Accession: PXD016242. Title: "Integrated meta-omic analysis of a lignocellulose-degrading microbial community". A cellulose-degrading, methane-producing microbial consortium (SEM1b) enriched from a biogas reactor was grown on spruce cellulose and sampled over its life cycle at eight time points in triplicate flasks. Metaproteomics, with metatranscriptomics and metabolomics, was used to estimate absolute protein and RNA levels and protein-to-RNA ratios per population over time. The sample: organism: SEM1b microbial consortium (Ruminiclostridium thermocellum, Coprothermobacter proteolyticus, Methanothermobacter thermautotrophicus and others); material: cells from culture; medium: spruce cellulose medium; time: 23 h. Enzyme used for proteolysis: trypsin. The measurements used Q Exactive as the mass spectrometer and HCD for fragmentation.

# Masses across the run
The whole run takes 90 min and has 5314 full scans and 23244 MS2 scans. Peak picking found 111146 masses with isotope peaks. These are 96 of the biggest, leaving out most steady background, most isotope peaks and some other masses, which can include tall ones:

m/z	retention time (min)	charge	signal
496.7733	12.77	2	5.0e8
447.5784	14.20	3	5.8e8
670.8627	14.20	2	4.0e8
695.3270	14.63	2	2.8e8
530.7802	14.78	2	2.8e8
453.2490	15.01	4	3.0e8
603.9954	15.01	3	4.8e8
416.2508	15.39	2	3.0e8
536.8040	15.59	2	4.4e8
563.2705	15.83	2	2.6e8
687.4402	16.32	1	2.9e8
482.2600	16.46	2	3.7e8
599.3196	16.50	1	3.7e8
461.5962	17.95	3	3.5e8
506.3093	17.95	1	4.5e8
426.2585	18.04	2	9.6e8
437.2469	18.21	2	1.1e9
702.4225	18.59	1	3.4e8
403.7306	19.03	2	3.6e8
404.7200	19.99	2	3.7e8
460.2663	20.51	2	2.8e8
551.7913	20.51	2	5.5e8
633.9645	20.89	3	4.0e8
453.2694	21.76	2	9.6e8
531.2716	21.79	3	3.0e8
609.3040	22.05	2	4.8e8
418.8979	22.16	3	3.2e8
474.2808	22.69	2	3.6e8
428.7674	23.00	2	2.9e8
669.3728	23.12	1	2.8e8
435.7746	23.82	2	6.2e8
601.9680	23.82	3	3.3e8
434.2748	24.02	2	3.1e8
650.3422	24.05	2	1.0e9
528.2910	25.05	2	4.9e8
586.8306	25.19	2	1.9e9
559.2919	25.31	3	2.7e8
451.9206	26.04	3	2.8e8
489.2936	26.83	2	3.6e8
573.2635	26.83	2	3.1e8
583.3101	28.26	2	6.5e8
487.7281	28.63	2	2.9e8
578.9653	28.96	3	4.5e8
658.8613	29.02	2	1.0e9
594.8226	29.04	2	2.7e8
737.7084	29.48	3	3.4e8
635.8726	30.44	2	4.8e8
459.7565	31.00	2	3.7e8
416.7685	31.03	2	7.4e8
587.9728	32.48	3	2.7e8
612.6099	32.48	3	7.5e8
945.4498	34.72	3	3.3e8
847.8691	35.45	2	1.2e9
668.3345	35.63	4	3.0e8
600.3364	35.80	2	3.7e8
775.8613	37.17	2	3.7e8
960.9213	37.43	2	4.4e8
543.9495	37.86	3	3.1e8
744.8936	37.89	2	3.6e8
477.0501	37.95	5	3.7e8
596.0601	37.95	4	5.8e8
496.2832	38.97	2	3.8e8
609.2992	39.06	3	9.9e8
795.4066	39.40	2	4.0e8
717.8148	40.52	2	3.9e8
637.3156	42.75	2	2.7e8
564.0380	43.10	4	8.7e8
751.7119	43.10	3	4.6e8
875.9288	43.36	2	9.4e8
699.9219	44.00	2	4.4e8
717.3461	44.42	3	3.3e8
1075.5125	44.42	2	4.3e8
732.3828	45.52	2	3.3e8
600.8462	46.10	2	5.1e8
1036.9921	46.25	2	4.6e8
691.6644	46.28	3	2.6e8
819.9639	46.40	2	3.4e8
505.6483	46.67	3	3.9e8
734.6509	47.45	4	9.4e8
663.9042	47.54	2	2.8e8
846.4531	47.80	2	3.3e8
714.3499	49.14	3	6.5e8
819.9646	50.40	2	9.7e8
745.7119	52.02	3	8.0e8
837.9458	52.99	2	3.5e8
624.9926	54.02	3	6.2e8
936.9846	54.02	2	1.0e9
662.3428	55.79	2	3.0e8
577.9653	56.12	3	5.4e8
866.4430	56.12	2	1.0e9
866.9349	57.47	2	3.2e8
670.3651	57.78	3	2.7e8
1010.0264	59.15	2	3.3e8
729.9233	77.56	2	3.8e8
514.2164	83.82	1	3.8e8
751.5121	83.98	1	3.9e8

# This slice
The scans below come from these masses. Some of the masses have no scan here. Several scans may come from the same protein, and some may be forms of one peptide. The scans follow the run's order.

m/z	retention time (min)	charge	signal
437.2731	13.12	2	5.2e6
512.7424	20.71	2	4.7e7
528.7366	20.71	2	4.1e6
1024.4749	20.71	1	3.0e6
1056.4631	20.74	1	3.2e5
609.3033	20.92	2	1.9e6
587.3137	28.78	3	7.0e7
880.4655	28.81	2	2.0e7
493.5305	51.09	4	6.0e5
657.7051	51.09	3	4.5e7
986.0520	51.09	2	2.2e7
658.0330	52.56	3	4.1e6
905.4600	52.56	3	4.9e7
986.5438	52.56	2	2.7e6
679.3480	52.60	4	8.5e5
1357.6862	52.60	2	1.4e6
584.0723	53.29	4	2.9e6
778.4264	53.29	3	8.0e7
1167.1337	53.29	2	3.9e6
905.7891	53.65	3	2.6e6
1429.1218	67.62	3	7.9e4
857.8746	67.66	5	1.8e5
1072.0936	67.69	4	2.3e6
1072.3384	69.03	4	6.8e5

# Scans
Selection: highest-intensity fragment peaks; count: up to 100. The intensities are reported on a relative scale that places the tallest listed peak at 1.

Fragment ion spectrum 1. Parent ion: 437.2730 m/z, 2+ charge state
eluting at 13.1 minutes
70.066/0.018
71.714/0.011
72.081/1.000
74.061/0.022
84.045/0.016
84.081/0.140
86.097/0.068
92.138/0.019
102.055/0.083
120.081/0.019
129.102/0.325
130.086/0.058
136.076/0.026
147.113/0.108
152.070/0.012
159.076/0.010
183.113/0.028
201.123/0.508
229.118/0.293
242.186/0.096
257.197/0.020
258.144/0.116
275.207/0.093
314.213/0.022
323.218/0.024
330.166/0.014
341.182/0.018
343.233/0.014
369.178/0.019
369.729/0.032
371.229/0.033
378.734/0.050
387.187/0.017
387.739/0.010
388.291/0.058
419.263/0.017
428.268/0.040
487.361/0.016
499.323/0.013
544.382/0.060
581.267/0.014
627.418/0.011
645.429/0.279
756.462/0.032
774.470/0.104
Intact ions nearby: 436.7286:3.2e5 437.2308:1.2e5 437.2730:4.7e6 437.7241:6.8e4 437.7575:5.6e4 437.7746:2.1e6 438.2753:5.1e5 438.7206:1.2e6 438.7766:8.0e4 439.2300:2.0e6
Interpreted peaks: y1 +K = 147.11, y2 +K = 275.21, y3 +L = 388.29, y4 +V = 487.36, y5 +G = 544.38, y6 +T = 645.43, y6²⁺ = 323.22, y7 +E = 774.47, y7²⁺ = 387.74, b2 +VE = 229.12, b3 +T = 330.17, b4 +G = 387.19, y1-H2O = 129.10, y1-NH3 = 130.09, y2-H2O = 257.20, y6-H2O = 627.42, y6-H2O²⁺ = 314.21, y7-H2O = 756.46, y7-H2O²⁺ = 378.73, b4-H2O = 369.18, a2 = 201.12, precursor-H2O²⁺ = 428.27, int(TG) = 159.08, int(LK) = 242.19, int(TGV) = 258.14, int(TGVL) = 371.23, immonium V = 72.08, immonium T = 74.06, immonium E-H2O = 84.05, immonium K-NH3 = 84.08, immonium L/I = 86.10, immonium E = 102.06
Assignment: VETGVLKK
Certainty: near certain, 99%
Competing matches: none close
Source protein: Elongation factor 1-alpha (tuf, O27132, Methanothermobacter thermautotrophicus)

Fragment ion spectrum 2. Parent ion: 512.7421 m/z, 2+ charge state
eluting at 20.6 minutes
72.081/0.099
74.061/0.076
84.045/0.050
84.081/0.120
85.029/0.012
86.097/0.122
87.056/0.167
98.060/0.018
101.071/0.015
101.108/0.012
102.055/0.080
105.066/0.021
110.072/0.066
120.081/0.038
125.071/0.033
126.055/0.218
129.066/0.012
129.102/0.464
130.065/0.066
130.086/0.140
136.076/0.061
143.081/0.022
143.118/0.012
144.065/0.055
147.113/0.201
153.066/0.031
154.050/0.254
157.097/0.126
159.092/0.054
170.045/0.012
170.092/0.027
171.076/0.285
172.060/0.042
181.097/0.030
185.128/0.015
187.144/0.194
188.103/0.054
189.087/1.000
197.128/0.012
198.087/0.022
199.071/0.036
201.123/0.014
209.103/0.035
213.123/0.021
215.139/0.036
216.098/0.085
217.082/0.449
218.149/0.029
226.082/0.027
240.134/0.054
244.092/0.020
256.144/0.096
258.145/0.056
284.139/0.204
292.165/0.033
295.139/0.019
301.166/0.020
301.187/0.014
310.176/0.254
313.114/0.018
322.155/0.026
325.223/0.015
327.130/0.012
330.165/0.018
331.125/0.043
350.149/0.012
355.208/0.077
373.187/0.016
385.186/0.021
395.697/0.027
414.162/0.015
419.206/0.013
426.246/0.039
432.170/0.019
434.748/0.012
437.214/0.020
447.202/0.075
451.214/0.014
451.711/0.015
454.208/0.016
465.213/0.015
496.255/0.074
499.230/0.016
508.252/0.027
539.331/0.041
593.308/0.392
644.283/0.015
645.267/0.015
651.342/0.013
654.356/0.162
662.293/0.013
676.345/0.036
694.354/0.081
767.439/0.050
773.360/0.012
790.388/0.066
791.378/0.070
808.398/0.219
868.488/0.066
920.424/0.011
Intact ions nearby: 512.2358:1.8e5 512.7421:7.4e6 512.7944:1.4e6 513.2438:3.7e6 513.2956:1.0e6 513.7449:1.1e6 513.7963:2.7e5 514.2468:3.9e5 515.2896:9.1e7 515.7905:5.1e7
Interpreted peaks: y1 +K = 147.11, y2 +Y = 310.18, y3 +W = 496.26, y4 +P = 593.31, y5 +T = 694.35, y6 +N = 808.40, b2 +SE = 217.08, b3 +N = 331.13, b4 +T = 432.17, y1-H2O = 129.10, y1-NH3 = 130.09, y2-H2O = 292.17, y5-H2O = 676.35, y6-H2O = 790.39, y6-NH3 = 791.38, y6-H2O²⁺ = 395.70, b2-H2O = 199.07, b3-H2O = 313.11, b4-H2O = 414.16, a2 = 189.09, int(NT-CO) = 188.10, int(NT-H2O) = 198.09, int(NT) = 216.10, int(EN-H2O) = 226.08, int(EN) = 244.09, int(PW-CO) = 256.14, int(PW) = 284.14, int(WY-CO) = 322.16, int(WY) = 350.15, int(TPW) = 385.19, int(PWY) = 447.20, int(NTPW) = 499.23, immonium T = 74.06, immonium E-H2O = 84.05, immonium K-NH3 = 84.08, immonium N = 87.06, immonium K = 101.11, immonium E = 102.06, immonium Y = 136.08, immonium W = 159.09
Assignment: SENTPWYK
Certainty: near certain, 99%
Competing matches: none close
Source protein: Elongation factor 1-alpha (tuf, O27132, Methanothermobacter thermautotrophicus)
Looks chimeric with: GVTIDLAHAK (2+, m/z 512.79): b2 = 157.10, y2 = 218.15, b3 = 258.15, y3 = 355.21, y4 = 426.25, y5 = 539.33, y6 = 654.36, y7 = 767.44, y8 = 868.49

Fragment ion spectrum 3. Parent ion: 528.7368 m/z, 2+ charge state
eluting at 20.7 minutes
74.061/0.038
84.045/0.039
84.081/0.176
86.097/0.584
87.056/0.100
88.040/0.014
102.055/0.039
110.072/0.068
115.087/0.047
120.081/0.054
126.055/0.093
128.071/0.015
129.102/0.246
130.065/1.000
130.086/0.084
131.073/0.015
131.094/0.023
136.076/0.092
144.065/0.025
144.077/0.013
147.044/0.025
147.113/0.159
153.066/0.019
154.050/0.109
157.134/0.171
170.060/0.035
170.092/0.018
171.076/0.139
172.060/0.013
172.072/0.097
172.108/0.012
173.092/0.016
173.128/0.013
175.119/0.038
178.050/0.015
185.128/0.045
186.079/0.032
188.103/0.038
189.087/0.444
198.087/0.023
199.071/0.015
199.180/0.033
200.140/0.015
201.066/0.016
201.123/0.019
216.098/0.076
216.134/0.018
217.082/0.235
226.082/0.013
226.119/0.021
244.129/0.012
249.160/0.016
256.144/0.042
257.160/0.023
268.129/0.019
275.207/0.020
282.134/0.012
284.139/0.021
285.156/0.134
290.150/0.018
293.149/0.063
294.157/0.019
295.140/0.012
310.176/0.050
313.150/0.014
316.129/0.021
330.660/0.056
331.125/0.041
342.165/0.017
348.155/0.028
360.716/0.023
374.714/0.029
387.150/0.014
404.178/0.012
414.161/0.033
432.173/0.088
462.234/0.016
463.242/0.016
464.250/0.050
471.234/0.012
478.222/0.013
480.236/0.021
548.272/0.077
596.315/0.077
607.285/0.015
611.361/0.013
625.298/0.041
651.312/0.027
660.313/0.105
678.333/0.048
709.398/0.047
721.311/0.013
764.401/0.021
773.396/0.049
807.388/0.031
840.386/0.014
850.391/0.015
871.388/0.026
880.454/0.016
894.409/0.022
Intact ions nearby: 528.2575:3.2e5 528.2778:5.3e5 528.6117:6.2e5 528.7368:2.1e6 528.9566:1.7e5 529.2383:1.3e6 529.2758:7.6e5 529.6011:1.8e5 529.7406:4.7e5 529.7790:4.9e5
Against scan 2, this peptide measures about 31.99 Da heavier. Shared peaks include scan 2's b2, b3, b4, y1 and y2. Shifted by that mass: that scan's y4 to 625.30, y6 to 840.39.
Interpreted peaks: y1 +K = 147.11, y2 +Y = 310.18, y4 +PW[Dioxidation] = 625.30, y4²⁺ = 313.15, y6 +NT = 840.39, b2 +SE = 217.08, b3 +N = 331.13, b4 +T = 432.17, y1-H2O = 129.10, y1-NH3 = 130.09, y2-NH3 = 293.15, y4-H2O = 607.29, b2-H2O = 199.07, b4-H2O = 414.16, a2 = 189.09, a4 = 404.18, immonium T = 74.06, immonium E-H2O = 84.05, immonium K-NH3 = 84.08, immonium N = 87.06, immonium E = 102.06, immonium Y = 136.08
Assignment: SENTPW[Dioxidation]YK
Certainty: very likely, 90%
Competing matches: none close
Source protein: Elongation factor 1-alpha (tuf, O27132, Methanothermobacter thermautotrophicus)

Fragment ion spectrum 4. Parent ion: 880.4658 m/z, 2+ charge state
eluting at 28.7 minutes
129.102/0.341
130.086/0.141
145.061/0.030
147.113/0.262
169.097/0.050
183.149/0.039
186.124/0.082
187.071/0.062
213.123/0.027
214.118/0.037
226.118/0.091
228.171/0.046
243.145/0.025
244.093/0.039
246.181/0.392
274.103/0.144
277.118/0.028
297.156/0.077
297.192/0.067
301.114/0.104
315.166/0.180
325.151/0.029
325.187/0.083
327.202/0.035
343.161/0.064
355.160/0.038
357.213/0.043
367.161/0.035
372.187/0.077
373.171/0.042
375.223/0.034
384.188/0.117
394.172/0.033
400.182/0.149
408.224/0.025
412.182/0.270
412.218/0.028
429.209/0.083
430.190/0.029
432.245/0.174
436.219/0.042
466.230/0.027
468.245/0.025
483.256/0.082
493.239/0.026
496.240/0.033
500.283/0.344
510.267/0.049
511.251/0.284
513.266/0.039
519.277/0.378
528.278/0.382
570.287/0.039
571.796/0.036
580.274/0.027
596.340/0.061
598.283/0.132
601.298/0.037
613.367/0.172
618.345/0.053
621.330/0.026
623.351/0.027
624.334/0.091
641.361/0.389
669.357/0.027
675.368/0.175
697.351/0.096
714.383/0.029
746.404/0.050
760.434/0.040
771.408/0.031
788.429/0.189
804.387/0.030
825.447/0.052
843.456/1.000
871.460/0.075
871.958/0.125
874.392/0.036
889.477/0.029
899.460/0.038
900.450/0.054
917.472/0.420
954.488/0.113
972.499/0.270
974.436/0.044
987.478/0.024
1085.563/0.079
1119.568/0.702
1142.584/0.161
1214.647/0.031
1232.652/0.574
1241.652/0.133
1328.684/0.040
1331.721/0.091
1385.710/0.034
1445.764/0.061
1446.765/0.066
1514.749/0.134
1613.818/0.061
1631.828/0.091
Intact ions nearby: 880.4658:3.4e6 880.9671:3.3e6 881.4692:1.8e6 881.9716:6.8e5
Interpreted peaks: y1 +K = 147.11, y2 +V = 246.18, y3 +E = 375.22, y4 +G = 432.25, y5 +S = 519.28, y6 +V = 618.35, y7 +G = 675.37, y8 +A = 746.40, y9 +P = 843.46, y10 +E = 972.50, y11 +F = 1119.57, y12 +I = 1232.65, y13 +V = 1331.72, y14 +N = 1445.76, y16 +GE = 1631.83, b2 +KG = 186.12, b3 +E = 315.17, b4 +N = 429.21, b5 +V = 528.28, b6 +I = 641.36, b7 +F = 788.43, b8 +E = 917.47, b10 +PA = 1085.56, b11 +G = 1142.58, b11²⁺ = 571.80, b12 +V = 1241.65, b12²⁺ = 621.33, b13 +S = 1328.68, b14 +G = 1385.71, b15 +E = 1514.75, b16 +V = 1613.82, y1-H2O = 129.10, y1-NH3 = 130.09, y2-H2O = 228.17, y3-H2O = 357.21, y9-H2O = 825.45, y10-H2O = 954.49, y12-H2O = 1214.65, y14-H2O²⁺ = 714.38, b2-NH3 = 169.10, b3-H2O = 297.16, b4-NH3 = 412.18, b5-H2O = 510.27, b5-NH3 = 511.25, b6-H2O = 623.35, b6-NH3 = 624.33, b7-NH3 = 771.41, b8-H2O = 899.46, b8-NH3 = 900.45, a5 = 500.28, a6 = 613.37, a7 = 760.43, a8 = 889.48, precursor-H2O²⁺ = 871.46, precursor-NH3²⁺ = 871.96, int(SG) = 145.06, int(GE) = 187.07, int(NV) = 214.12, int(PAG) = 226.12, int(EN) = 244.09, int(SGE) = 274.10, int(FE) = 277.12, int(GEN) = 301.11, int(ENV-H2O) = 325.15, int(PAGV) = 325.19, int(NVI) = 327.20, int(ENV) = 343.16, int(EPAG) = 355.16, int(VSGE) = 373.17, int(GENV) = 400.18, int(PAGVS) = 412.22, y14 13C = 1446.77
Assignment: KGENVIFEPAGVSGEVK
Certainty: near certain, 99%
Competing matches: none close
Source protein: Elongation factor 1-alpha (tuf, O27132, Methanothermobacter thermautotrophicus)

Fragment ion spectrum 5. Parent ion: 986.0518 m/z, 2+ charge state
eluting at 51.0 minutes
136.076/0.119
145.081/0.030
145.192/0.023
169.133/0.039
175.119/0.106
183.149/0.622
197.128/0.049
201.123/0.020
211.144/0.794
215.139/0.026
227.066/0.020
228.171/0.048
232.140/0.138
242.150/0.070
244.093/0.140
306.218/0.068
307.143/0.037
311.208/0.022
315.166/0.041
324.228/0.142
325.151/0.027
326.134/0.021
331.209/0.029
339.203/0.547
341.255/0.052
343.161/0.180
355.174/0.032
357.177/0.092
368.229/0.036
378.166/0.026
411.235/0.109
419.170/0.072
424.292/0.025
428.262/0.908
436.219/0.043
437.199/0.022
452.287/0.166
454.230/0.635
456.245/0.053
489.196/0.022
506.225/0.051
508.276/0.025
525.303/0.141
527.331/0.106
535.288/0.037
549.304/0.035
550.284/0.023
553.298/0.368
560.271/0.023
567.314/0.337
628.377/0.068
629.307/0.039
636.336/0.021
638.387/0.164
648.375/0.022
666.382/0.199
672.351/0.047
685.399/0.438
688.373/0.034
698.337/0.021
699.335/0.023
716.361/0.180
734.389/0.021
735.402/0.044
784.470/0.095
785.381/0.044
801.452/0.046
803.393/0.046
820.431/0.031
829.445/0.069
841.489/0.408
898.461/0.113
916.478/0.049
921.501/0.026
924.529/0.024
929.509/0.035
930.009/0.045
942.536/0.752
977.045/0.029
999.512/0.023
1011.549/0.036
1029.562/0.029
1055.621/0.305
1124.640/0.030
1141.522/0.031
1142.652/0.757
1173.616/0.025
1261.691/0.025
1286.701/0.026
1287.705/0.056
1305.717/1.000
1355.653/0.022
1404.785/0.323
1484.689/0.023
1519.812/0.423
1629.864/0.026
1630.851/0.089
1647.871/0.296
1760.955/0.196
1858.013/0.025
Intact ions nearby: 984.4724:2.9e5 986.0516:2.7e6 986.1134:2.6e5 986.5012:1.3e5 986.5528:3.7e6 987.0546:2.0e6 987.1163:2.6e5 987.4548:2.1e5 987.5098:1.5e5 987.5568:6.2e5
Interpreted peaks: y1 +R = 175.12, y2 +G = 232.14, y3 +V = 331.21, y4 +P = 428.26, y5 +V = 527.33, y6 +T = 628.38, y7 +G = 685.40, y8 +V = 784.47, y9 +G = 841.49, y10 +T = 942.54, y11 +I = 1055.62, y12 +S = 1142.65, y13 +Y = 1305.72, y14 +V = 1404.79, y15 +D = 1519.81, y16 +Q = 1647.87, y17 +I = 1760.96, y18 +P = 1858.01, y18²⁺ = 929.51, b2 +IP = 211.14, b3 +I = 324.23, b4 +Q = 452.29, b5 +D = 567.31, b6 +V = 666.38, b7 +Y = 829.45, b8 +S = 916.48, b9 +I = 1029.56, b12 +TGV = 1286.70, y4-NH3 = 411.24, y10-H2O = 924.53, y12-H2O = 1124.64, y13-H2O = 1287.71, y16-H2O = 1629.86, y16-NH3 = 1630.85, b3-H2O = 306.22, b5-H2O = 549.30, b5-NH3 = 550.28, b6-H2O = 648.38, b8-H2O = 898.46, b9-H2O = 1011.55, a2 = 183.15, a4 = 424.29, a6 = 638.39, a7 = 801.45, precursor-H2O²⁺ = 977.05, int(VP-CO) = 169.13, int(VP) = 197.13, int(SI) = 201.12, int(IT) = 215.14, int(IQ) = 242.15, int(QD) = 244.09, int(TGVG) = 315.17, int(PIQ) = 339.20, int(QDV) = 343.16, int(IQD) = 357.18, int(DVY) = 378.17, int(PIQD) = 454.23, int(IQDV) = 456.25, int(QDVY) = 506.23, int(PIQDV) = 553.30, int(PIQDVY) = 716.36, immonium Y = 136.08, y18²⁺ 13C = 930.01
Assignment: IPIQDVYSITGVGTVPVGR
Certainty: near certain, 99%
Competing matches: none close
Source protein: Elongation factor 1-alpha (tuf, O27132, Methanothermobacter thermautotrophicus)

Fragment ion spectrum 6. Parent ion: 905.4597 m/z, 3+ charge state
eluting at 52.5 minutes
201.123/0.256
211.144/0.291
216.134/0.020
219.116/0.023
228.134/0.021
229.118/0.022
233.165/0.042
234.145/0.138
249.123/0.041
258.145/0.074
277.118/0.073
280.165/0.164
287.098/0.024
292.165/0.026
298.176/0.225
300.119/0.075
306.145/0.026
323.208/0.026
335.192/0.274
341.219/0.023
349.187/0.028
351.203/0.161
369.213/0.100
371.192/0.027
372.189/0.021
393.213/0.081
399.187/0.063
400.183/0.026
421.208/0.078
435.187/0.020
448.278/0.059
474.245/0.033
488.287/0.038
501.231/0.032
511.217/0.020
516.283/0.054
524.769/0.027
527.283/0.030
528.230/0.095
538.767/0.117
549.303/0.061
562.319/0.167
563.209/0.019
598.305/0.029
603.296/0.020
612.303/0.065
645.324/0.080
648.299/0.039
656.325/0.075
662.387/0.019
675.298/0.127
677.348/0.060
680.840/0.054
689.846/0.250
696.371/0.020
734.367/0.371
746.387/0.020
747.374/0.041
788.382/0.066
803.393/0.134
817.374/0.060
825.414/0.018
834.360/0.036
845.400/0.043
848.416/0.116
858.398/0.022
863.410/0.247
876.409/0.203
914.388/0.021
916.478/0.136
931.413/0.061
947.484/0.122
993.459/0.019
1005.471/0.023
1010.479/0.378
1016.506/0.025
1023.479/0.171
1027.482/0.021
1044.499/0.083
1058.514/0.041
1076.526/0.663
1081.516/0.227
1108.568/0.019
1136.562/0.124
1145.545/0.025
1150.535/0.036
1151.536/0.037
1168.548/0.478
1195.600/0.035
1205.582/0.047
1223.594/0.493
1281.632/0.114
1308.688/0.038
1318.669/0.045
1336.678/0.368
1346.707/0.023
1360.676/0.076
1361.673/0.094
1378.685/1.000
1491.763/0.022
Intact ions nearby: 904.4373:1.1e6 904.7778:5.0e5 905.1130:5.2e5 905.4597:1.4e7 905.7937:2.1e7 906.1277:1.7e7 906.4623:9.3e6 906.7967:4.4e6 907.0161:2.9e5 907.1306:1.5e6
Interpreted peaks: y2 +SK = 234.15, y3 +T = 335.19, y4 +I = 448.28, y5 +N = 562.32, y6 +D = 677.35, y7 +G = 734.37, y8 +E = 863.41, y9 +F = 1010.48, y10 +A = 1081.52, y11 +S = 1168.55, y12 +L = 1281.63, y13 +P = 1378.69, y13²⁺ = 689.85, y14 +I = 1491.76, y14²⁺ = 746.39, b2 +TV = 201.12, b3 +G = 258.15, b4 +Y = 421.21, b5 +K = 549.30, b8 +PSD = 848.42, b9 +V = 947.48, b9²⁺ = 474.25, b10 +E = 1076.53, b10²⁺ = 538.77, b11 +F = 1223.59, b11²⁺ = 612.30, b12 +I = 1336.68, y2-H2O = 216.13, y8-H2O = 845.40, y9-NH3 = 993.46, y11-H2O = 1150.54, y13-H2O = 1360.68, y13-H2O²⁺ = 680.84, b10-H2O = 1058.51, b11-H2O = 1205.58, b11-H2O²⁺ = 603.30, b12-H2O = 1318.67, a4 = 393.21, a11 = 1195.60, a12 = 1308.69, int(IP) = 211.14, int(NI) = 228.13, int(VE) = 229.12, int(EF-CO) = 249.12, int(EF) = 277.12, int(PLS-H2O) = 280.17, int(GDN) = 287.10, int(YK) = 292.17, int(PLS) = 298.18, int(PSD) = 300.12, int(SAF) = 306.15, int(GYK) = 349.19, int(PLSA) = 369.21, int(PSDV) = 399.19, int(GDNI) = 400.18, int(SAFE) = 435.19, int(PLSAF) = 516.28, int(PSDVE) = 528.23, int(PLSAFE) = 645.32, int(PSDVEF) = 675.30, y11-H2O 13C = 1151.54, y13-H2O 13C = 1361.67
Assignment: TVGYKPSDVEFIPLSAFEGDNITSK
Certainty: near certain, 99%
Competing matches: none close
Source protein: Elongation factor 1-alpha (tuf, O27132, Methanothermobacter thermautotrophicus)

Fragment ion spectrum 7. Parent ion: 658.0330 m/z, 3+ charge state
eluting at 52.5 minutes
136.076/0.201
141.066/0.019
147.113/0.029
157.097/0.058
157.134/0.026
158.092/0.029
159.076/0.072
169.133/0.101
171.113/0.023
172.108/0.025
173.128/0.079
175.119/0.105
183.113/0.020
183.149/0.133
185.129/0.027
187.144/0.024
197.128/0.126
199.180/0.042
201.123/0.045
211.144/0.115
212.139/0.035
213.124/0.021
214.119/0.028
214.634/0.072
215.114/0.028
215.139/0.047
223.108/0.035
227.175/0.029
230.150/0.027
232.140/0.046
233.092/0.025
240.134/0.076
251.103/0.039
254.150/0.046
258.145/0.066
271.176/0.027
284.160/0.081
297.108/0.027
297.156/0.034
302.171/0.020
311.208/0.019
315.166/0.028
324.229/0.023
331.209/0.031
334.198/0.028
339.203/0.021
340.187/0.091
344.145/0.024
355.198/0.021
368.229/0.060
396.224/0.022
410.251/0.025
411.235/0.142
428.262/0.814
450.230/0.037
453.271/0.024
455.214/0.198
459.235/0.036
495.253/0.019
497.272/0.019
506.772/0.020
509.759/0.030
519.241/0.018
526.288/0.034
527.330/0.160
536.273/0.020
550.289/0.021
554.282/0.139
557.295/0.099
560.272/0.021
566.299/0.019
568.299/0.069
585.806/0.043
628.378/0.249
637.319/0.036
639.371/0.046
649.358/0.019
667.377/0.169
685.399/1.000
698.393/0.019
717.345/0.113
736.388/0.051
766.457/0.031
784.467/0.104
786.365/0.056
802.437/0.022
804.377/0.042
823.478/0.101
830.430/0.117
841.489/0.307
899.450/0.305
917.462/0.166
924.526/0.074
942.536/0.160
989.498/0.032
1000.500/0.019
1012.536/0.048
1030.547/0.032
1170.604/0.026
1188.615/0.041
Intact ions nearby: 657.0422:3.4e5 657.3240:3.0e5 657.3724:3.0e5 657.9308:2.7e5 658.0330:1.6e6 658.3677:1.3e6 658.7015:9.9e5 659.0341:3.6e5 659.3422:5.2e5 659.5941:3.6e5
Relative to scan 5, the neutral mass is about 0.99 Da heavier. Shared peaks include that scan's y3, y4, y5, y6, y7, y8, y9 and y10. Shifted by that mass: scan 5's b4 to 453.27, b5 to 568.30, b7 to 830.43, b8 to 917.46, b9 to 1030.55.
Interpreted peaks: y1 +R = 175.12, y2 +G = 232.14, y3 +V = 331.21, y4 +P = 428.26, y4²⁺ = 214.63, y5 +V = 527.33, y6 +T = 628.38, y7 +G = 685.40, y8 +V = 784.47, y9 +G = 841.49, y10 +T = 942.54, b2 +IP = 211.14, b3 +I = 324.23, b4 +Q[Deamidated] = 453.27, b5 +D = 568.30, b7 +VY = 830.43, b8 +S = 917.46, b9 +I = 1030.55, b11 +TG = 1188.62, y1-NH3 = 158.09, y2-NH3 = 215.11, y4-H2O = 410.25, y4-NH3 = 411.24, y7-H2O²⁺ = 334.20, y8-H2O = 766.46, y9-H2O = 823.48, y10-H2O = 924.53, b5-H2O = 550.29, b6-H2O = 649.36, b8-H2O = 899.45, b9-H2O = 1012.54, b11-H2O = 1170.60, a2 = 183.15, a7 = 802.44, int(TG-H2O) = 141.07, int(GV) = 157.10, int(TG) = 159.08, int(VP-CO) = 169.13, int(SI-CO) = 173.13, int(SI-H2O) = 183.11, int(IT-CO) = 187.14, int(VP) = 197.13, int(SI) = 201.12, int(GVG) = 214.12, int(IT) = 215.14, int(YS-CO) = 223.11, int(YS-H2O) = 233.09, int(TGV-H2O) = 240.13, int(YS) = 251.10, int(PVG) = 254.15, int(TGV) = 258.15, int(SIT-H2O) = 284.16, int(SIT) = 302.17, int(TGVG) = 315.17, int(PIQ[Deamidated]) = 340.19, int(Q[Deamidated]DV) = 344.15, int(GTVP) = 355.20, int(PIQ[Deamidated]D) = 455.21, int(PIQ[Deamidated]DV) = 554.28, int(PIQ[Deamidated]DVY) = 717.35, immonium Y = 136.08
Assignment: IPIQ[Deamidated]DVYSITGVGTVPVGR
Certainty: near certain, 98%
Competing matches: none close
Source protein: Elongation factor 1-alpha (tuf, O27132, Methanothermobacter thermautotrophicus)

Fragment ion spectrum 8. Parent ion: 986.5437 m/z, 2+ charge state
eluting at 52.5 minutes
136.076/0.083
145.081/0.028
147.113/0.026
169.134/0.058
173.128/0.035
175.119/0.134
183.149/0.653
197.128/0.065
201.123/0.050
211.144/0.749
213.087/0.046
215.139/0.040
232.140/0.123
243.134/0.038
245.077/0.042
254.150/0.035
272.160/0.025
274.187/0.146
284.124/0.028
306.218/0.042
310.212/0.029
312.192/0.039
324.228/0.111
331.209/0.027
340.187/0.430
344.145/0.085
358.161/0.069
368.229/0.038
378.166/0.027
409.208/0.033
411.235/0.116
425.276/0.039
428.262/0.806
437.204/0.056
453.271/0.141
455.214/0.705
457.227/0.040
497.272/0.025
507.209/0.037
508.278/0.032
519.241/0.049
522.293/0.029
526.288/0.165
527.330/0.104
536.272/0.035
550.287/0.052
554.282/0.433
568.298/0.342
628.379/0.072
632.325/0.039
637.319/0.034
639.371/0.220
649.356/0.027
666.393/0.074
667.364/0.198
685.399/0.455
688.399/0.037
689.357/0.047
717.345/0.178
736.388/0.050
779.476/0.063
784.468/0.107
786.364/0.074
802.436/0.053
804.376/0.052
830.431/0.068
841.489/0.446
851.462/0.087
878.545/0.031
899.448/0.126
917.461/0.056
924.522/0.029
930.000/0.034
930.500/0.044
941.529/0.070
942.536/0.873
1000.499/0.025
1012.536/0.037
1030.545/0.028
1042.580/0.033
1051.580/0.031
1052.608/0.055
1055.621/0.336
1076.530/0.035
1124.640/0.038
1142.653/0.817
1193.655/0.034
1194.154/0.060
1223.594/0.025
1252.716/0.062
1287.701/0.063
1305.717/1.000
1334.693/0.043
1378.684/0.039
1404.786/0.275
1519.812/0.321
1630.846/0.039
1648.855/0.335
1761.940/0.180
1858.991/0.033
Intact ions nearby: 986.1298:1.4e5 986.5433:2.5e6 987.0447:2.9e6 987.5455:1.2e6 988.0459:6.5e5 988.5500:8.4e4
Same neutral mass as scan 7, in a different charge state and at about the same time. The peaks in common include that scan's y3, y4, y5, y6, y7, y8, y9 and y10.
Interpreted peaks: y1 +R = 175.12, y2 +G = 232.14, y3 +V = 331.21, y4 +P = 428.26, y5 +V = 527.33, y6 +T = 628.38, y7 +G = 685.40, y8 +V = 784.47, y9 +G = 841.49, y10 +T = 942.54, y11 +I = 1055.62, y12 +S = 1142.65, y13 +Y = 1305.72, y14 +V = 1404.79, y15 +D = 1519.81, y16 +Q[Deamidated] = 1648.86, y17 +I = 1761.94, y18 +P = 1858.99, y18²⁺ = 930.00, b2 +IP = 211.14, b3 +I = 324.23, b4 +Q[Deamidated] = 453.27, b5 +D = 568.30, b6 +V = 667.36, b7 +Y = 830.43, b8 +S = 917.46, b9 +I = 1030.55, y4-NH3 = 411.24, y10-H2O = 924.52, y12-H2O = 1124.64, y16-H2O = 1630.85, b3-H2O = 306.22, b5-H2O = 550.29, b6-H2O = 649.36, b8-H2O = 899.45, b9-H2O = 1012.54, a2 = 183.15, a4 = 425.28, a6 = 639.37, a7 = 802.44, int(VP-CO) = 169.13, int(SI-CO) = 173.13, int(VP) = 197.13, int(SI) = 201.12, int(IT) = 215.14, int(IQ[Deamidated]) = 243.13, int(Q[Deamidated]D) = 245.08, int(PVG) = 254.15, int(ITG) = 272.16, int(PIQ[Deamidated]) = 340.19, int(Q[Deamidated]DV) = 344.15, int(IQ[Deamidated]D) = 358.16, int(DVY) = 378.17, int(PIQ[Deamidated]D) = 455.21, int(IQ[Deamidated]DV) = 457.23, int(Q[Deamidated]DVY) = 507.21, int(PIQ[Deamidated]DV) = 554.28, int(PIQ[Deamidated]DVY) = 717.35, immonium Y = 136.08, y18²⁺ 13C = 930.50
Assignment: IPIQ[Deamidated]DVYSITGVGTVPVGR
Certainty: near certain, 99%
Competing matches: none close
Source protein: Elongation factor 1-alpha (tuf, O27132, Methanothermobacter thermautotrophicus)

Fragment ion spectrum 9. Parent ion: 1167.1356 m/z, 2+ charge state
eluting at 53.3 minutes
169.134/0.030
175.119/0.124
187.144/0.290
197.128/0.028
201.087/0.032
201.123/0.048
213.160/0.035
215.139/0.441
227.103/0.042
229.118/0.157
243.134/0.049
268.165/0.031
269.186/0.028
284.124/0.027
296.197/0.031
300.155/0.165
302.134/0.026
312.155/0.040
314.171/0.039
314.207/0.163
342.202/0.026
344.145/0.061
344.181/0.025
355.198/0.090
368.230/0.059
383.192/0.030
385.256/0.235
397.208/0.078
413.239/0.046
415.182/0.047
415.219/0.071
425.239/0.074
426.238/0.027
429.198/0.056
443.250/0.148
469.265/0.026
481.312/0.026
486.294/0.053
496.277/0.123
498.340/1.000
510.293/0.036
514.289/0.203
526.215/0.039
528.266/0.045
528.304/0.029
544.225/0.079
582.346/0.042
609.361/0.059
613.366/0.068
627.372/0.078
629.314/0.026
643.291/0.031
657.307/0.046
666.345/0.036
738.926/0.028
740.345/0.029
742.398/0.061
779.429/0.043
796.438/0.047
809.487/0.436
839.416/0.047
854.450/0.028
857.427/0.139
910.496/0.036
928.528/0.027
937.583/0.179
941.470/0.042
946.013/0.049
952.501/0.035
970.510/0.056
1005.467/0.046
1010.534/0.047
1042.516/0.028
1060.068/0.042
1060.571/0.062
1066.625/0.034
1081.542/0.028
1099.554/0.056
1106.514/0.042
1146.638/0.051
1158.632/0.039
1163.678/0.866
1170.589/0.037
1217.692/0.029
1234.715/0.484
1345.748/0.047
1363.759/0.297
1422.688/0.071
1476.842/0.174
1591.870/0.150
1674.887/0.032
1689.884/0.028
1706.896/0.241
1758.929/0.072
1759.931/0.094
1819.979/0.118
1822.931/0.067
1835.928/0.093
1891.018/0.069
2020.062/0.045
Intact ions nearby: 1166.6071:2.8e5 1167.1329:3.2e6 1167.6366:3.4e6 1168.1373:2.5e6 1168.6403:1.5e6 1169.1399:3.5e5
Interpreted peaks: y1 +R = 175.12, y3 +PL = 385.26, y4 +L = 498.34, y5 +D = 613.37, y7 +PV = 809.49, y8 +K = 937.58, y9 +E = 1066.63, y10 +P = 1163.68, y10²⁺ = 582.35, y11 +A = 1234.72, y12 +E = 1363.76, y13 +L = 1476.84, y13²⁺ = 738.93, y14 +D = 1591.87, y14²⁺ = 796.44, y15 +D = 1706.90, y16 +L = 1819.98, y16²⁺ = 910.50, y17 +A = 1891.02, y17²⁺ = 946.01, y18 +E = 2020.06, y18²⁺ = 1010.53, y19²⁺ +V = 1060.07, b2 +TL = 215.14, b3 +V = 314.21, b4 +E = 443.25, b5 +A = 514.29, b6 +L = 627.37, b7 +D = 742.40, b8 +D = 857.43, b9 +L = 970.51, b10 +E = 1099.55, b11 +A = 1170.59, b17 = 1835.93, y3-NH3 = 368.23, y4-NH3 = 481.31, y11-NH3 = 1217.69, y12-H2O = 1345.75, y15-NH3 = 1689.88, b2-H2O = 197.13, b3-H2O = 296.20, b4-H2O = 425.24, b5-H2O = 496.28, b6-H2O = 609.36, b8-H2O = 839.42, b9-H2O = 952.50, b10-H2O = 1081.54, a2 = 187.14, a5 = 486.29, int(EA) = 201.09, int(VE-CO) = 201.12, int(LV) = 213.16, int(PE) = 227.10, int(VE) = 229.12, int(LE) = 243.13, int(VEA) = 300.16, int(PVD) = 312.16, int(EAL) = 314.17, int(LVE) = 342.20, int(LDD) = 344.15, int(PEK) = 355.20, int(LVEA) = 413.24, int(ALDD) = 415.18, int(APEK) = 426.24, int(EALD) = 429.20, int(PEKPVD) = 666.35, y19²⁺ 13C = 1060.57
Assignment: TLVEALDDLEAPEKPVDLPLR
Certainty: near certain, 99%
Competing matches: none close
Source protein: Elongation factor 1-alpha (tuf, O27132, Methanothermobacter thermautotrophicus)

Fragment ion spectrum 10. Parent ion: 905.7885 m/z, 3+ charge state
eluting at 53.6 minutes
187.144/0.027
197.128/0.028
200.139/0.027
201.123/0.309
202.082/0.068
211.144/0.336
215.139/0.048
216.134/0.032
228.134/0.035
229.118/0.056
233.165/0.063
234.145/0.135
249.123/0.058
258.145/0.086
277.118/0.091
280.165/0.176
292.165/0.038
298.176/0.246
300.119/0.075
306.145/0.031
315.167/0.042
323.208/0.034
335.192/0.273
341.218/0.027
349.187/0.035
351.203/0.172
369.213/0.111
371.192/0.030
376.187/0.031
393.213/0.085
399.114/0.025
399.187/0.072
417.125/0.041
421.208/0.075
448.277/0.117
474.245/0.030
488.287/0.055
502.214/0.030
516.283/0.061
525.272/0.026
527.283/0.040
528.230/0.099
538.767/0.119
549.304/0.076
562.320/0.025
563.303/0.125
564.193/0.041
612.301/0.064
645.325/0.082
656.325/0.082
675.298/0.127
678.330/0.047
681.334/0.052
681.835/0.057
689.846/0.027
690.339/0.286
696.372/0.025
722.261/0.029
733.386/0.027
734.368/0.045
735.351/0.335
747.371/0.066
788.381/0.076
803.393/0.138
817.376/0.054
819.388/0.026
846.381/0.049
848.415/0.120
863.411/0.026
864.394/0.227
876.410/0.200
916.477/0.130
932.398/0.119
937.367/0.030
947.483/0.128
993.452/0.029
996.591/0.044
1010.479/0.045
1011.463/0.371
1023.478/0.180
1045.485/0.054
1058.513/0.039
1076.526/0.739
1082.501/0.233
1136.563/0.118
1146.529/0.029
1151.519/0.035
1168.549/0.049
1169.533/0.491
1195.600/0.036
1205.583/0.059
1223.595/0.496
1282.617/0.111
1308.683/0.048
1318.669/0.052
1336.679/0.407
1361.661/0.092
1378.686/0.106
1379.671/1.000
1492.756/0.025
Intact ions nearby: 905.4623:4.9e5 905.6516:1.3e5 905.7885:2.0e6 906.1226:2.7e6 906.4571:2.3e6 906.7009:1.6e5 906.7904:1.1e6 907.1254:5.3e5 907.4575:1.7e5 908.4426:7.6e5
Relative to scan 6, the neutral mass is about 0.99 Da heavier. The peaks in common include scan 6's b10, b10²⁺, b11, b11²⁺, b12, y2, y3 and y4. Moved by the same mass: scan 6's y5 to 563.30, y6 to 678.33, y7 to 735.35, y8 to 864.39, y9 to 1011.46.
Interpreted peaks: y2 +SK = 234.15, y3 +T = 335.19, y4 +I = 448.28, y5 +N[Deamidated] = 563.30, y6 +D = 678.33, y7 +G = 735.35, y8 +E = 864.39, y9 +F = 1011.46, y10 +A = 1082.50, y11 +S = 1169.53, y12 +L = 1282.62, y13 +P = 1379.67, y13²⁺ = 690.34, y14 +I = 1492.76, b2 +TV = 201.12, b3 +G = 258.15, b4 +Y = 421.21, b5 +K = 549.30, b7 +PS = 733.39, b8 +D = 848.42, b9 +V = 947.48, b9²⁺ = 474.25, b10 +E = 1076.53, b10²⁺ = 538.77, b11 +F = 1223.60, b11²⁺ = 612.30, b12 +I = 1336.68, y2-H2O = 216.13, y8-H2O = 846.38, y9-H2O = 993.45, y11-H2O = 1151.52, y13-H2O = 1361.66, y13-H2O²⁺ = 681.33, b6-NH3²⁺ = 315.17, b10-H2O = 1058.51, b11-H2O = 1205.58, b12-H2O = 1318.67, a4 = 393.21, a11 = 1195.60, a12 = 1308.68, int(IT-CO) = 187.14, int(IT-H2O) = 197.13, int(IP) = 211.14, int(IT) = 215.14, int(VE) = 229.12, int(EF-CO) = 249.12, int(EF) = 277.12, int(PLS-H2O) = 280.17, int(YK) = 292.17, int(PLS) = 298.18, int(PSD) = 300.12, int(SAF) = 306.15, int(GYK) = 349.19, int(PLSA) = 369.21, int(VEF) = 376.19, int(PSDV) = 399.19, int(EGDN[Deamidated]) = 417.13, int(PLSAF) = 516.28, int(PSDVE) = 528.23, int(PLSAFE) = 645.33, int(PSDVEF) = 675.30, y13-H2O²⁺ 13C = 681.84
Assignment: TVGYKPSDVEFIPLSAFEGDN[Deamidated]ITSK
Certainty: near certain, 98%
Competing matches: none close
Source protein: Elongation factor 1-alpha (tuf, O27132, Methanothermobacter thermautotrophicus)

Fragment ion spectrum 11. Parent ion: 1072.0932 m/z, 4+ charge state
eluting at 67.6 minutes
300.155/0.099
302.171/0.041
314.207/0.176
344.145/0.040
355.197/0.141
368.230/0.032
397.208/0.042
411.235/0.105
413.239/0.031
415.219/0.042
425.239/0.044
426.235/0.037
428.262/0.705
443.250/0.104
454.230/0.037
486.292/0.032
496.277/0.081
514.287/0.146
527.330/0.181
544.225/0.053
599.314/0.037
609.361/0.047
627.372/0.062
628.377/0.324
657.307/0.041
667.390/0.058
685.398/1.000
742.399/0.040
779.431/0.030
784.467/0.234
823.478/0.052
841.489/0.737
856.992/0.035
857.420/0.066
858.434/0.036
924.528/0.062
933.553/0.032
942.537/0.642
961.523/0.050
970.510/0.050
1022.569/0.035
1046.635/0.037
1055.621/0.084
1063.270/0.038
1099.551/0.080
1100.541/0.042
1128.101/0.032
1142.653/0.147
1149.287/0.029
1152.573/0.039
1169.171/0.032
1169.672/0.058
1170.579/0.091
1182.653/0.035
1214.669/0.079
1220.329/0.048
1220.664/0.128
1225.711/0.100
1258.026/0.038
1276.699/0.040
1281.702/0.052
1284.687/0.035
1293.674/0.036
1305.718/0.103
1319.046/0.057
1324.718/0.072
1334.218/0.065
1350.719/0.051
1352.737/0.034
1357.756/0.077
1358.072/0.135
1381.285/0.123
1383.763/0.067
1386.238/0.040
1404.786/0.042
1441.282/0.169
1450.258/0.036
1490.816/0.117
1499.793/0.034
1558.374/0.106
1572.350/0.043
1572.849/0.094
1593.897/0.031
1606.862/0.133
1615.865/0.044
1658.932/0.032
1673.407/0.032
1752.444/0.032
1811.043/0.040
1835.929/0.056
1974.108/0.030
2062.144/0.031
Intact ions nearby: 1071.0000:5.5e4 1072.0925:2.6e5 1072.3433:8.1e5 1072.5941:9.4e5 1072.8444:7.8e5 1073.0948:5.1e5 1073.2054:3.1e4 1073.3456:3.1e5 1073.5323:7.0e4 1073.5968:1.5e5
Compared with scan 9, this peptide measures about 1952.09 Da heavier. Recurring here: that scan's b5, b6, b7, b8, b9, b10, b11 and b17. Moved by the same mass, divided by the ion's charge: scan 9's y10²⁺ to 1558.37 (y29²⁺ here).
Interpreted peaks: y4 = 428.26, y5 +V = 527.33, y6 +T = 628.38, y7 +G = 685.40, y8 +V = 784.47, y9 +G = 841.49, y10 +T = 942.54, y11 +I = 1055.62, y12 +S = 1142.65, y13 +Y = 1305.72, y14 +V = 1404.79, y22²⁺ = 1169.17, y23²⁺ +L = 1225.71, y26²⁺ +PVD = 1381.29, y29²⁺ +PEK = 1558.37, y30²⁺ +A = 1593.90, y34³⁺ = 1220.33, y35³⁺ +L = 1258.03, y36³⁺ +A = 1281.70, y37³⁺ +E = 1324.72, b3 +TLV = 314.21, b4 +E = 443.25, b5 +A = 514.29, b6 +L = 627.37, b7 +D = 742.40, b8 +D = 857.42, b9 +L = 970.51, b10 +E = 1099.55, b11 +A = 1170.58, b17 = 1835.93, b22²⁺ = 1214.67, b25²⁺ +PIQ = 1383.76, b26²⁺ +D = 1441.28, b27²⁺ +V = 1490.82, b28²⁺ +Y = 1572.35, b29²⁺ +S = 1615.87, b37³⁺ = 1319.05, y4-NH3 = 411.24, y7-H2O = 667.39, y9-H2O = 823.48, y10-H2O = 924.53, b4-H2O = 425.24, b5-H2O = 496.28, b6-H2O = 609.36, b11-H2O = 1152.57, b29-H2O²⁺ = 1606.86, a5 = 486.29, int(VEA) = 300.16, int(SIT) = 302.17, int(LDD) = 344.15, int(PEK) = 355.20, int(LVEA) = 413.24, int(APEK) = 426.24, int(PIQD) = 454.23, y22²⁺ 13C = 1169.67, y34³⁺ 13C = 1220.66, b28²⁺ 13C = 1572.85
Assignment: TLVEALDDLEAPEKPVDLPLRIPIQDVYSITGVGTVPVGR
Certainty: near certain, 99%
Competing matches: none close
Source protein: Elongation factor 1-alpha (tuf, O27132, Methanothermobacter thermautotrophicus)

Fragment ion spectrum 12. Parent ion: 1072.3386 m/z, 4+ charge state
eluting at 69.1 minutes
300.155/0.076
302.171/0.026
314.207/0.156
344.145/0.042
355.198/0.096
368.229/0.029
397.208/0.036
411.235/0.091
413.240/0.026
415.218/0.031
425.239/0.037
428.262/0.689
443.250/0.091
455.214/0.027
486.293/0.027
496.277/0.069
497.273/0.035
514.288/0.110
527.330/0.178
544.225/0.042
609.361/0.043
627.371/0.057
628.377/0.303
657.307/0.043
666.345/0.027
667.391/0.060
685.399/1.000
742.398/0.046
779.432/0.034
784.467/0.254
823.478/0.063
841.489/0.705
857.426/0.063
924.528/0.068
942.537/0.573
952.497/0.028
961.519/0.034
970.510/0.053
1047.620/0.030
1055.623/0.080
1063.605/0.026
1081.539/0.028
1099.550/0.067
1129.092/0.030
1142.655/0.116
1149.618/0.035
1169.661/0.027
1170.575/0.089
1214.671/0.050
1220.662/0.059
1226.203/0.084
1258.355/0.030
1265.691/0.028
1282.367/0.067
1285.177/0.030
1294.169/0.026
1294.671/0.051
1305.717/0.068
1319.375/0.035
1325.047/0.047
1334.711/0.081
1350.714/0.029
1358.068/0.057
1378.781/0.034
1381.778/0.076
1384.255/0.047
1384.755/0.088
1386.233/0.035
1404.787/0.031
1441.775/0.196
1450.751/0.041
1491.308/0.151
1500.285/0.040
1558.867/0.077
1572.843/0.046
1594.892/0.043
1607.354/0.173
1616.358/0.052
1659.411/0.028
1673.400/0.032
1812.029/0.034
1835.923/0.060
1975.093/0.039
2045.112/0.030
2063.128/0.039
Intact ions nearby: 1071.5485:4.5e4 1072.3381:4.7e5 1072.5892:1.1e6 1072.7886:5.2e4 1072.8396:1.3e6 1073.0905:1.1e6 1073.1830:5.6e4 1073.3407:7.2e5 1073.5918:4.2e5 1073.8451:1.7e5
Against scan 11, the neutral mass is about 0.98 Da heavier. Shared peaks include scan 11's y7, y8, y9, y10, y11, y12, y13 and y14. Moved by the same mass, divided by the ion's charge: scan 11's b25²⁺ to 1384.26, b26²⁺ to 1441.78, b27²⁺ to 1491.31, b28²⁺ to 1572.84, b29²⁺ to 1616.36.
Interpreted peaks: y4 = 428.26, y5 +V = 527.33, y6 +T = 628.38, y7 +G = 685.40, y8 +V = 784.47, y9 +G = 841.49, y10 +T = 942.54, y11 +I = 1055.62, y12 +S = 1142.66, y13 +Y = 1305.72, y14 +V = 1404.79, y22²⁺ = 1169.66, y23²⁺ +L = 1226.20, y26²⁺ +PVD = 1381.78, y29²⁺ +PEK = 1558.87, y34³⁺ = 1220.66, y35³⁺ +L = 1258.36, y37³⁺ +EA = 1325.05, y38³⁺ +V = 1358.07, b3 +TLV = 314.21, b4 +E = 443.25, b5 +A = 514.29, b6 +L = 627.37, b7 +D = 742.40, b8 +D = 857.43, b9 +L = 970.51, b10 +E = 1099.55, b17 = 1835.92, b22²⁺ = 1214.67, b25²⁺ +PIQ[Deamidated] = 1384.26, b26²⁺ +D = 1441.78, b26³⁺ = 961.52, b27²⁺ +V = 1491.31, b28²⁺ +Y = 1572.84, b29²⁺ +S = 1616.36, b37³⁺ = 1319.38, y4-NH3 = 411.24, y7-H2O = 667.39, y9-H2O = 823.48, y10-H2O = 924.53, b4-H2O = 425.24, b5-H2O = 496.28, b6-H2O = 609.36, b9-H2O = 952.50, b10-H2O = 1081.54, b21-NH3²⁺ = 1149.62, b29-H2O²⁺ = 1607.35, a5 = 486.29, int(VEA) = 300.16, int(SIT) = 302.17, int(LDD) = 344.15, int(PEK) = 355.20, int(LVEA) = 413.24, int(PIQ[Deamidated]D) = 455.21, int(PEKPVD) = 666.35, b25²⁺ 13C = 1384.76
Assignment: TLVEALDDLEAPEKPVDLPLRIPIQ[Deamidated]DVYSITGVGTVPVGR
Certainty: very likely, 90%
Competing matches: none close
Source protein: Elongation factor 1-alpha (tuf, O27132, Methanothermobacter thermautotrophicus)

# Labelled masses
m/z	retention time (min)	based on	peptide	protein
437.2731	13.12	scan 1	VETGVLKK	tuf
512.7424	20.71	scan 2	SENTPWYK	tuf
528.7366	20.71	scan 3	SENTPW[Dioxidation]YK	tuf
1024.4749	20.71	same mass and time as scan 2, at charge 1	SENTPWYK	tuf
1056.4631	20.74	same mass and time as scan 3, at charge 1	SENTPW[Dioxidation]YK	tuf
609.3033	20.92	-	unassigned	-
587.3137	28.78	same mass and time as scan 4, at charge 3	KGENVIFEPAGVSGEVK	tuf
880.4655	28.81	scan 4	KGENVIFEPAGVSGEVK	tuf
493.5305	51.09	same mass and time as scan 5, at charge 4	IPIQDVYSITGVGTVPVGR	tuf
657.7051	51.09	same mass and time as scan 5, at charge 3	IPIQDVYSITGVGTVPVGR	tuf
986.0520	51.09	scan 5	IPIQDVYSITGVGTVPVGR	tuf
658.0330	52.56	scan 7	IPIQ[Deamidated]DVYSITGVGTVPVGR	tuf
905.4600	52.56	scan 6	TVGYKPSDVEFIPLSAFEGDNITSK	tuf
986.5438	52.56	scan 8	IPIQ[Deamidated]DVYSITGVGTVPVGR	tuf
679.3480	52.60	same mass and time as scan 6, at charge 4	TVGYKPSDVEFIPLSAFEGDNITSK	tuf
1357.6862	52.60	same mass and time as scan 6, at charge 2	TVGYKPSDVEFIPLSAFEGDNITSK	tuf
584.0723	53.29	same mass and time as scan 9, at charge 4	TLVEALDDLEAPEKPVDLPLR	tuf
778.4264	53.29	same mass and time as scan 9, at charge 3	TLVEALDDLEAPEKPVDLPLR	tuf
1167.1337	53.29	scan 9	TLVEALDDLEAPEKPVDLPLR	tuf
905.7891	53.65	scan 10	TVGYKPSDVEFIPLSAFEGDN[Deamidated]ITSK	tuf
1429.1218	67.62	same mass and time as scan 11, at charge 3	TLVEALDDLEAPEKPVDLPLRIPIQDVYSITGVGTVPVGR	tuf
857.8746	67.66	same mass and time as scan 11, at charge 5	TLVEALDDLEAPEKPVDLPLRIPIQDVYSITGVGTVPVGR	tuf
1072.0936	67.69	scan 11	TLVEALDDLEAPEKPVDLPLRIPIQDVYSITGVGTVPVGR	tuf
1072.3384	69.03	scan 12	TLVEALDDLEAPEKPVDLPLRIPIQ[Deamidated]DVYSITGVGTVPVGR	tuf

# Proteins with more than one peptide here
- Scans 1, 2, 3, 4, 5, 6, 7, 8, 9, 10, 11 and 12: 7 peptides of Elongation factor 1-alpha (tuf, O27132, Methanothermobacter thermautotrophicus). These scans cover residues 161-193 and 196-259 of its 413 residues.